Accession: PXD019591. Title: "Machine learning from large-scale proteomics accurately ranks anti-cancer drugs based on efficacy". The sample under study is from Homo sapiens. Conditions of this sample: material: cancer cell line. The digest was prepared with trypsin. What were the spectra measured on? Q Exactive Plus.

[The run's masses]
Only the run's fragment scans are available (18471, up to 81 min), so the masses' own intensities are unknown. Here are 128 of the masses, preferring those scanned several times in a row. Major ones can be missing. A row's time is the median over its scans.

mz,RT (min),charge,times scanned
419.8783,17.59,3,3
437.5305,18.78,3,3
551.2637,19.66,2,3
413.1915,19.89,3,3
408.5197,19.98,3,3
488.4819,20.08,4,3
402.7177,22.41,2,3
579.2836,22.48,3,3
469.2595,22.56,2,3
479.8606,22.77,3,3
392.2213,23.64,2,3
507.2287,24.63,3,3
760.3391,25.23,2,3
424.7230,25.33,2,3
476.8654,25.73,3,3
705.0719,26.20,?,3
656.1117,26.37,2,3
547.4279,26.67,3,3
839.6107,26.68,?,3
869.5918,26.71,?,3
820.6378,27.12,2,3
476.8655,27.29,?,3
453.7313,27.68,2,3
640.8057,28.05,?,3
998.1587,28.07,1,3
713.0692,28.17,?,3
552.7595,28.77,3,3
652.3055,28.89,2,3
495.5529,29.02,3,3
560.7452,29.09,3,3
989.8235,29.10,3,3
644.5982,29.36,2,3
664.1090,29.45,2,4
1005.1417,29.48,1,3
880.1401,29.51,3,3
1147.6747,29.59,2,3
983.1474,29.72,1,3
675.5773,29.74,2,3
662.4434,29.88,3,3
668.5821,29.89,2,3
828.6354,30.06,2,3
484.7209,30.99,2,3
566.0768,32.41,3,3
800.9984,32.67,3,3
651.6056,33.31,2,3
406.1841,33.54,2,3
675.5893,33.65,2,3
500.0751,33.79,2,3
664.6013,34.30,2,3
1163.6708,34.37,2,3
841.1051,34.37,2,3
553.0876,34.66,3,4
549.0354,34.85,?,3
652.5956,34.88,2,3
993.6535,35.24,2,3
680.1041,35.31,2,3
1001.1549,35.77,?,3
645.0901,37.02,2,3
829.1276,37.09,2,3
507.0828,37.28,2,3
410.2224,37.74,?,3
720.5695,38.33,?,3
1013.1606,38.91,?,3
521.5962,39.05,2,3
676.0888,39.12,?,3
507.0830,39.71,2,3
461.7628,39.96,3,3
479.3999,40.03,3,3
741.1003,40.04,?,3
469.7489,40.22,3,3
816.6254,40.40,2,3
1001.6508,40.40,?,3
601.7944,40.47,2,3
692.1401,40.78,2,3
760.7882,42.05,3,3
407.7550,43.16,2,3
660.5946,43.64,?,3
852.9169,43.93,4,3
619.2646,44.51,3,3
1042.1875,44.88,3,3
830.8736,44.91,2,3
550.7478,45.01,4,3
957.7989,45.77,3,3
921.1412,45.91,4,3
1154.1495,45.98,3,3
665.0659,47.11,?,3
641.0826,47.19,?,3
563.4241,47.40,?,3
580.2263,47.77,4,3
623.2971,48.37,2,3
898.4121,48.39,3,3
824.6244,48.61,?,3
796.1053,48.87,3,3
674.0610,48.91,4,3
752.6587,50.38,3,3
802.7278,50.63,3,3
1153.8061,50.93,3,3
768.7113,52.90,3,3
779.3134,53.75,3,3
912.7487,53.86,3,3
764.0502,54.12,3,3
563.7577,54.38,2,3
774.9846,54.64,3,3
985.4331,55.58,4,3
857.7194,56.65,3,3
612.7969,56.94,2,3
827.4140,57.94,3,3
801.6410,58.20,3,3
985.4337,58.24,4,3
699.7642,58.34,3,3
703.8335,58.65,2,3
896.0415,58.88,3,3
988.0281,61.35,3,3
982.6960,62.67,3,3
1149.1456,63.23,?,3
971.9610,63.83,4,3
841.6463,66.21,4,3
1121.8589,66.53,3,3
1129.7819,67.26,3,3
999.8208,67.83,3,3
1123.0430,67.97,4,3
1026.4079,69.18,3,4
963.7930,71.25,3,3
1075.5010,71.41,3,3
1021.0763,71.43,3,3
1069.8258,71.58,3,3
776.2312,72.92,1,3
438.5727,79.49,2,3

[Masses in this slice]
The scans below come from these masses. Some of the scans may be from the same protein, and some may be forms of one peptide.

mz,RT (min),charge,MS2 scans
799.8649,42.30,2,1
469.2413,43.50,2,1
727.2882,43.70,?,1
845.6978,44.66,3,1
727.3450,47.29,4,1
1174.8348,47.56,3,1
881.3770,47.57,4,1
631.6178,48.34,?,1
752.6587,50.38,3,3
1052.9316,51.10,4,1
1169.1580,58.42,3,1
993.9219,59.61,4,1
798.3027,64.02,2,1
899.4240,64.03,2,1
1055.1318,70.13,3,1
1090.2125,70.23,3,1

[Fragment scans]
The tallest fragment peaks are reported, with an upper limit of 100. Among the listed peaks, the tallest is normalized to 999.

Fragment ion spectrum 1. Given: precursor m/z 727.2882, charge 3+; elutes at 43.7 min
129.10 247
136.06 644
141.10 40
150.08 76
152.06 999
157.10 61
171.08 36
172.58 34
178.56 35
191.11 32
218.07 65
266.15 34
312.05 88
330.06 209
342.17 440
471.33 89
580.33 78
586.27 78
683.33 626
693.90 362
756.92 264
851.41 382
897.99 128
Assigned peaks: y5 586.27 | y6 +P 683.33 | y6 2+ 342.17 | y8 +PA 851.41 | int(PAP) 266.15
Best candidate: SEDEDSLEEAGS(ph)PAPGPC(cam)PR
Est. probability: 50%
Next best: S(ph)EDEDSLEEAGSPAPGPC(cam)PR [5%]
Same sequence; the site is what is uncertain.
Source protein: Kelch domain-containing protein 4 (KLHDC4, Q8TBB5), if the peptide is right

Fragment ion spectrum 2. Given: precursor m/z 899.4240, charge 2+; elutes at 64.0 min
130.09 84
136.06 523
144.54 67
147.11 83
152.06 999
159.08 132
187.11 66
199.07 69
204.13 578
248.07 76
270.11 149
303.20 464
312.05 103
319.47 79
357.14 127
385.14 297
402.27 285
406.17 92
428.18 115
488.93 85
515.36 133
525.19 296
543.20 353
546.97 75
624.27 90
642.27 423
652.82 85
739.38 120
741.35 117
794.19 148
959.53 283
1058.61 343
Assigned peaks: y1 +K 147.11 | y2 +G 204.13 | y3 +V 303.20 | y4 +V 402.27 | y5 +L 515.36 | y9 959.53 | y10 +V 1058.61 | b2 +SA 159.08 | y1-NH3 130.09 | y2-NH3 187.11 | b4-H3PO4 357.14 | b5-H3PO4 428.18 | b6-H3PO4 543.20 | b7-H3PO4 642.27
Best candidate: SAT(ph)DADVVNSGWLVVGK
Est. probability: 80%
Next best: S(ph)ATDADVVNSGWLVVGK [20%]
Same sequence; the site is what is uncertain.
Source protein: Isoform 2 of Golgi-specific brefeldin A-resistance guanine nucleotide exchange factor 1 (GBF1, Q92538-2) (or a close relative)

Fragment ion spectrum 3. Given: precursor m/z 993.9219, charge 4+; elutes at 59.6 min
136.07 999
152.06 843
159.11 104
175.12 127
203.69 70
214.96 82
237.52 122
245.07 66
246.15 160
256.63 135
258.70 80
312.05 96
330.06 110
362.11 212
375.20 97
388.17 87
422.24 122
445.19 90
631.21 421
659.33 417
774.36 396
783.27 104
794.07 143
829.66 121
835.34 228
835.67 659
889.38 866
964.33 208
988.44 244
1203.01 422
Assigned peaks: y1 +R 175.12 | y2 +A 246.15 | y3 +E 375.20 | y4 2+ +H 256.63 | y5 +F 659.33 | y6 +D 774.36 | y7 +D 889.38 | y7 2+ 445.19 | y8 +V 988.44 | y21 3+ 835.34 | b5-H2O 422.24 | int(PPS(ph)) 362.11 | int(PPS(ph)PGD) 631.21 | y21 3+ M+1 835.67
Best candidate: AGPTLTDENGDDLGLPPS(ph)PGDTSYYQDQVDDFHEAR
Est. probability: 50%
Next best: AGPTLTDENGDDLGLPPSPGDTS(ph)YYQDQVDDFHEAR [10%]; AGPT(ph)LTDENGDDLGLPPSPGDTSYYQDQVDDFHEAR [5%]; AGPTLTDENGDDLGLPPSPGDT(ph)SYYQDQVDDFHEAR [5%]
Same sequence; the site is what is uncertain.
Source protein: Something about silencing protein 10 (UTP3, Q9NQZ2), if the peptide is right

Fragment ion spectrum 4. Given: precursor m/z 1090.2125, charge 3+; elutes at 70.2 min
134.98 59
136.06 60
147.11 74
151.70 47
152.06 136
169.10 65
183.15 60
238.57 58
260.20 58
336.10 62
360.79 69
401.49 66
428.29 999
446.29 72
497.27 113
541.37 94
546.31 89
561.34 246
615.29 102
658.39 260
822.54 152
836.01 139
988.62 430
Assigned peaks: y1 +K 147.11 | y2 +I 260.20 | y4 +PA 428.29 | y5 +I 541.37 | y8 +PLA 822.54 | y9-H3PO4 2+ 446.29 | y10-H3PO4 988.62 | int(AP) 169.10 | int(PLSQA) 497.27 | int(PLSSTE) 615.29
Best candidate: SEAEDLAEPLSSTEGVAPLSQAPS(ph)PLAIPAIK
Est. probability: 60%
Source protein: Nuclear factor related to kappa-B-binding protein (NFRKB, Q6P4R8), if the peptide is right

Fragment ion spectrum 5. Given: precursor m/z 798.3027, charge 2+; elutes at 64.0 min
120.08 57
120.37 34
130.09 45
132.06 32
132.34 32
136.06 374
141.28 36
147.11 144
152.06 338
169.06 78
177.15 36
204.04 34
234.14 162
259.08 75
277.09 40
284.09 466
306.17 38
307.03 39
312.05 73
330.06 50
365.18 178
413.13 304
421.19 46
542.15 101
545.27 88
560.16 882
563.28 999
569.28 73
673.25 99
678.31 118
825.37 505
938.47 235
Assigned peaks: y1 +K 147.11 | y2 +S 234.14 | y3 +M 365.18 | y5 +PT 563.28 | y6 +D 678.31 | y7 +F 825.37 | y8 +I 938.47 | y1-NH3 130.09 | y5-H2O 545.27 | b2-H3PO4 169.06 | b3-H3PO4 284.09 | b4-H3PO4 413.13 | b5-H3PO4 560.16 | b6-H3PO4 673.25 | int(EM(ox)-H2O) 259.08 | int(EM(ox)) 277.09 | imm F 120.08
Best candidate: (ac)-S(ph)GDEM(ox)IFDPTMSK
Est. probability: 99%
Source protein: Eukaryotic translation initiation factor 2 subunit 2 (EIF2S2, P20042)

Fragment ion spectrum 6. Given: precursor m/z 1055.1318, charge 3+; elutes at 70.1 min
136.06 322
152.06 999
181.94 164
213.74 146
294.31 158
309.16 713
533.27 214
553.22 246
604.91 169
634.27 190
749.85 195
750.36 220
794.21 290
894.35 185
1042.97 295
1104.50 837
Assigned peaks: y4 533.27 | y7 +DMD 894.35 | y9 +PI 1104.50 | y19-H3PO4 2+ 1042.97 | b5-H2O 553.22
Best candidate: DEPQTVPDVPSFGESPPLS(ph)PIDMDTQER
Est. probability: 35%
Next best: DEPQTVPDVPSFGES(ph)PPLSPIDMDTQER [15%]
Same sequence; the site is what is uncertain.
Source protein: Transcription factor JunD (JUND, P17535), if the peptide is right

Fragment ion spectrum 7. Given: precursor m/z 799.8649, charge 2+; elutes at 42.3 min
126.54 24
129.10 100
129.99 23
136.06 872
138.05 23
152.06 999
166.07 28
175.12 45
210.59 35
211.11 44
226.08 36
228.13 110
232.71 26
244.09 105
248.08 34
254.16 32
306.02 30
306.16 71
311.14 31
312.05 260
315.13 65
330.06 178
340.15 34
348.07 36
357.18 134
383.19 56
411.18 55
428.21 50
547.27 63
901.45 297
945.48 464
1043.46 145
Assigned peaks: y1 +R 175.12 | y2 +M 306.16 | y9 1043.46 | b2 +LN 228.13 | b3 +E 357.18 | b4 +A 428.21 | y5-H3PO4 547.27 | y9-H3PO4 945.48 | b2-NH3 211.11 | b3-NH3 340.15 | int(NEA) 315.13
Best candidate: LNEAQPSTIATS(ph)MR
Est. probability: 65%
Next best: LNEAQPSTIAT(ph)SMR [25%]
Same sequence; the site is what is uncertain.
Source protein: Eukaryotic translation initiation factor 6 (EIF6, P56537)

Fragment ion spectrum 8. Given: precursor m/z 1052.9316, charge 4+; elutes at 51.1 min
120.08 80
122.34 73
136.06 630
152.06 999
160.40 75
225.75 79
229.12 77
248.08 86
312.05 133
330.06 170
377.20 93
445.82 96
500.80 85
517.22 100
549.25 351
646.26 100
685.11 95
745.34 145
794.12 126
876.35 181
Assigned peaks: y3 +ETK 377.20 | y5 +GD 549.25 | b2 +VE 229.12 | b6 646.26 | b7 +V 745.34 | y8-H3PO4 876.35 | imm F 120.08
Best candidate: VESSENVPSPTHPPVVINAADDDEDDDDQFS(ph)EEGDETK
Est. probability: 40%
Next best: VESSENVPS(ph)PTHPPVVINAADDDEDDDDQFSEEGDETK [15%]
Same sequence; the site is what is uncertain.
Source protein: Zinc finger CCCH domain-containing protein 11A (ZC3H11A, O75152), if the peptide is right

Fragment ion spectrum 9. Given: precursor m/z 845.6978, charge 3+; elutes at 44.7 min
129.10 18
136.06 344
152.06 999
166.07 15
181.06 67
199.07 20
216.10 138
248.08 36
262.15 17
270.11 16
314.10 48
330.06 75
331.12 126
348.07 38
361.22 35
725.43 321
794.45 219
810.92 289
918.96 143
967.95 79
Assigned peaks: y2 +SR 262.15 | y3 +V 361.22 | y7 725.43 | b2 +SQ 216.10 | b3 +D 331.12 | y8-H3PO4 794.45 | y16-H3PO4 2+ 810.92 | y18-H3PO4 2+ 967.95 | b2-NH3 199.07 | b3-NH3 314.10
Best candidate: SQDATFS(ph)PGSEQAEKS(ph)PGPIVSR
Est. probability: 85%
Source protein: Zinc finger C3HC-type protein 1 (ZC3HC1, Q86WB0)

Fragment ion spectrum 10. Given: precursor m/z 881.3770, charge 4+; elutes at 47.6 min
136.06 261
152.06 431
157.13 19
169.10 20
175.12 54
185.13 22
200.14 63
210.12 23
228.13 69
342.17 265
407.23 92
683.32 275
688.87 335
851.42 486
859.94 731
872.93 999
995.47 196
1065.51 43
Assigned peaks: y1 +R 175.12 | y6 683.32 | y6 2+ 342.17 | y8 +PA 851.42 | y10 +GS 995.47 | b2 +QV 228.13 | b2-H2O 210.12 | a2 200.14
Best candidate: QVLTAPGS(ph)AGQPRSEDEDS(ph)LEEAGSPAPGPC(cam)PR
Est. probability: 10%
Next best: QVLTAPGS(ph)AGQPRS(ph)EDEDSLEEAGSPAPGPC(cam)PR [10%]; QVLTAPGSAGQPRS(ph)EDEDS(ph)LEEAGSPAPGPC(cam)PR [10%]; QVLT(ph)APGSAGQPRSEDEDS(ph)LEEAGSPAPGPC(cam)PR [10%]
Same sequence; the site is what is uncertain.
Source protein: Kelch domain-containing protein 4 (KLHDC4, Q8TBB5), if the peptide is right

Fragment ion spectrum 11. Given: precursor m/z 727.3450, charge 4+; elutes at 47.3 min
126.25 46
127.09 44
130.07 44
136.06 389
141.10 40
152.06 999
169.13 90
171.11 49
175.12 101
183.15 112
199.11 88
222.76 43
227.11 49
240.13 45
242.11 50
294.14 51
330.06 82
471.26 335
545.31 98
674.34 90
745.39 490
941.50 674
Assigned peaks: y1 +R 175.12 | y4 +QIE 545.31 | y5 +E 674.34 | y6 +A 745.39 | y8 +PV 941.50 | y8 2+ 471.26 | int(VA) 171.11 | int(PT) 199.11
Best candidate: MAPTPIPTRS(ph)PSDSSTASTPVAEQIER
Est. probability: 20%
Next best: MAPT(ph)PIPTRSPSDSSTASTPVAEQIER [10%]; MAPTPIPTRSPSDSSTAST(ph)PVAEQIER [5%]
Same sequence; the site is what is uncertain.
Source protein: Drebrin (DBN1, Q16643), if the peptide is right

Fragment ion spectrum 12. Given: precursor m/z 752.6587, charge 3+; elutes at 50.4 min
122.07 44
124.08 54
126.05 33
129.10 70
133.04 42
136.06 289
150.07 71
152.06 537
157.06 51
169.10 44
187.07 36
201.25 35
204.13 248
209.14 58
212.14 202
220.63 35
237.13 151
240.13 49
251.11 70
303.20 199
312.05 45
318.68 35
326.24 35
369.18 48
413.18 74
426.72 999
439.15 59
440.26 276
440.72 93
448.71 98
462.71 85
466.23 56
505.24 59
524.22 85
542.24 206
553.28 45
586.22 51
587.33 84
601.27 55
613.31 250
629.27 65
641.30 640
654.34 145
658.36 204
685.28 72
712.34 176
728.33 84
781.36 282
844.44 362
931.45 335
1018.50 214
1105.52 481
Assigned peaks: -
Best candidate: unknown

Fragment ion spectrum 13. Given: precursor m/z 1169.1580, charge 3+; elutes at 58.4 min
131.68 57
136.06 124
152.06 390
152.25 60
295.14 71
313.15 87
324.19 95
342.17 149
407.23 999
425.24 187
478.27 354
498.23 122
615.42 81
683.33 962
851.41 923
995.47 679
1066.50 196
Assigned peaks: y6 683.33 | y6 2+ 342.17 | y8 +PA 851.41 | y10 +GS 995.47 | y11 +A 1066.50 | b3 +(pyro)-QVL 324.19 | b4 +T 425.24 | b4-H2O 407.23 | b5-H2O 478.27 | int(AGSP) 313.15
Best candidate: (pyro)-QVLTAPGS(ph)AGQPRSEDEDS(ph)LEEAGSPAPGPC(cam)PR
Est. probability: 20%
Next best: (pyro)-QVLTAPGS(ph)AGQPRS(ph)EDEDSLEEAGSPAPGPC(cam)PR [20%]; (pyro)-QVLTAPGSAGQPRS(ph)EDEDS(ph)LEEAGSPAPGPC(cam)PR [15%]
Same sequence; the site is what is uncertain.
Source protein: Kelch domain-containing protein 4 (KLHDC4, Q8TBB5), if the peptide is right

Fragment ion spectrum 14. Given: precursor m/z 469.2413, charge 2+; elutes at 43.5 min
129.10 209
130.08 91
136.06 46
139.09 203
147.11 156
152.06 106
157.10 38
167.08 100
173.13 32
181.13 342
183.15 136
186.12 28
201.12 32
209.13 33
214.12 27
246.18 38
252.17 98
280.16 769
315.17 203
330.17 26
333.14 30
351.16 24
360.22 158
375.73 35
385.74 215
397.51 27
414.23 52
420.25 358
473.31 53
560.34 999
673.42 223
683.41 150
Assigned peaks: y1 +K 147.11 | y2 +V 246.18 | y3 +N 360.22 | y4 +I 473.31 | y5 +S 560.34 | y6 +I 673.42 | y7 2+ +P 385.74 | y1-H2O 129.10 | y1-NH3 130.08 | b2-H3PO4 167.08 | b3-H3PO4 280.16 | prec-H3PO4 2+ 420.25 | int(IS-CO) 173.13 | int(NV-CO) 186.12 | int(IS) 201.12 | int(NV) 214.12 | int(SIN) 315.17 | int(SINV) 414.23
Best candidate: S(ph)PISINVK
Est. probability: 99%
Source protein: Cyclin-L1 (CCNL1, Q9UK58)

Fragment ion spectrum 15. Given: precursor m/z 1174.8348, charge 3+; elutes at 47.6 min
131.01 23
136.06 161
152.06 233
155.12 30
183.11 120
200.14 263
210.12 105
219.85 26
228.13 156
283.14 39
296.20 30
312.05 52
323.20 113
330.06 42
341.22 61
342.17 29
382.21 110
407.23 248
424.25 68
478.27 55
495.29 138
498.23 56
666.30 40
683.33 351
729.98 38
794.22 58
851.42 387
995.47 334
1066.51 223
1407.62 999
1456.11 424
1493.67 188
Assigned peaks: y6 683.33 | y6 2+ 342.17 | y8 +PA 851.42 | y10 +GS 995.47 | y11 +A 1066.51 | b2 +QV 228.13 | b3 +L 341.22 | y6-NH3 666.30 | b2-H2O 210.12 | b3-H2O 323.20 | b4-H2O 424.25 | b5-H2O 495.29 | a2 200.14 | int(GQP) 283.14
Best candidate: QVLTAPGS(ph)AGQPRSEDEDS(ph)LEEAGSPAPGPC(cam)PR
Est. probability: 15%
Next best: QVLTAPGS(ph)AGQPRS(ph)EDEDSLEEAGSPAPGPC(cam)PR [10%]; QVLTAPGSAGQPRS(ph)EDEDS(ph)LEEAGSPAPGPC(cam)PR [10%]; QVLT(ph)APGSAGQPRSEDEDS(ph)LEEAGSPAPGPC(cam)PR [10%]
Same sequence; the site is what is uncertain.
Source protein: Kelch domain-containing protein 4 (KLHDC4, Q8TBB5), if the peptide is right

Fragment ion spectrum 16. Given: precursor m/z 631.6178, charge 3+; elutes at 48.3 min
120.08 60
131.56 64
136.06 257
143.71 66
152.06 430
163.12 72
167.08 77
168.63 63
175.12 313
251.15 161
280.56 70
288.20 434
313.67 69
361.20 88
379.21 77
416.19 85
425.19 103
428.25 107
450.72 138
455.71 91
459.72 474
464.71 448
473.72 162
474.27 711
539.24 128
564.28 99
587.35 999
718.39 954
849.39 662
Assigned peaks: y1 +R 175.12 | y2 +L 288.20 | y4 +GE 474.27 | y5 +I 587.35 | y6 +M 718.39 | b2 +HL 251.15 | b3 +Q 379.21 | b5 +QG 564.28 | b3-H2O 361.20 | b8-H3PO4 2+ 425.19 | b9-H3PO4 2+ 473.72 | b10-H3PO4 2+ 539.24
Best candidate: HLQQGSES(ph)PMMIGELR
Est. probability: 75%
Next best: HLQQGS(ph)ESPMMIGELR [25%]
Same sequence; the site is what is uncertain.
Source protein: Ubiquitin carboxyl-terminal hydrolase 24 (USP24, Q9UPU5)

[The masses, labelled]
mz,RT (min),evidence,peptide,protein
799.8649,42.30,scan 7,LNEAQPSTIATS(ph)MR (site uncertain),EIF6
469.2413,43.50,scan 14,S(ph)PISINVK,CCNL1
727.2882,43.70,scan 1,SEDEDSLEEAGS(ph)PAPGPC(cam)PR (uncertain),"KLHDC4, if the peptide is right"
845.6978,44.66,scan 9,SQDATFS(ph)PGSEQAEKS(ph)PGPIVSR,ZC3HC1
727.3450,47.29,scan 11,MAPTPIPTRS(ph)PSDSSTASTPVAEQIER (only a guess),"DBN1, if the peptide is right"
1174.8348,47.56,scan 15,QVLTAPGS(ph)AGQPRSEDEDS(ph)LEEAGSPAPGPC(cam)PR (only a guess),"KLHDC4, if the peptide is right"
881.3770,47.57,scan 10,QVLTAPGS(ph)AGQPRSEDEDS(ph)LEEAGSPAPGPC(cam)PR (only a guess),"KLHDC4, if the peptide is right"
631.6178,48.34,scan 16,HLQQGSES(ph)PMMIGELR (site uncertain),USP24
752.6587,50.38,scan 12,no label,-
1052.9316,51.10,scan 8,VESSENVPSPTHPPVVINAADDDEDDDDQFS(ph)EEGDETK (only a guess),"ZC3H11A, if the peptide is right"
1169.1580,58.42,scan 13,(pyro)-QVLTAPGS(ph)AGQPRSEDEDS(ph)LEEAGSPAPGPC(cam)PR (only a guess),"KLHDC4, if the peptide is right"
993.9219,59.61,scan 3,AGPTLTDENGDDLGLPPS(ph)PGDTSYYQDQVDDFHEAR (uncertain),"UTP3, if the peptide is right"
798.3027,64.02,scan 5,(ac)-S(ph)GDEM(ox)IFDPTMSK,EIF2S2
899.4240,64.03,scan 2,SAT(ph)DADVVNSGWLVVGK (site uncertain),GBF1 (or a close relative)
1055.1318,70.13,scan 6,DEPQTVPDVPSFGESPPLS(ph)PIDMDTQER (only a guess),"JUND, if the peptide is right"
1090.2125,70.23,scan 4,SEAEDLAEPLSSTEGVAPLSQAPS(ph)PLAIPAIK (uncertain),"NFRKB, if the peptide is right"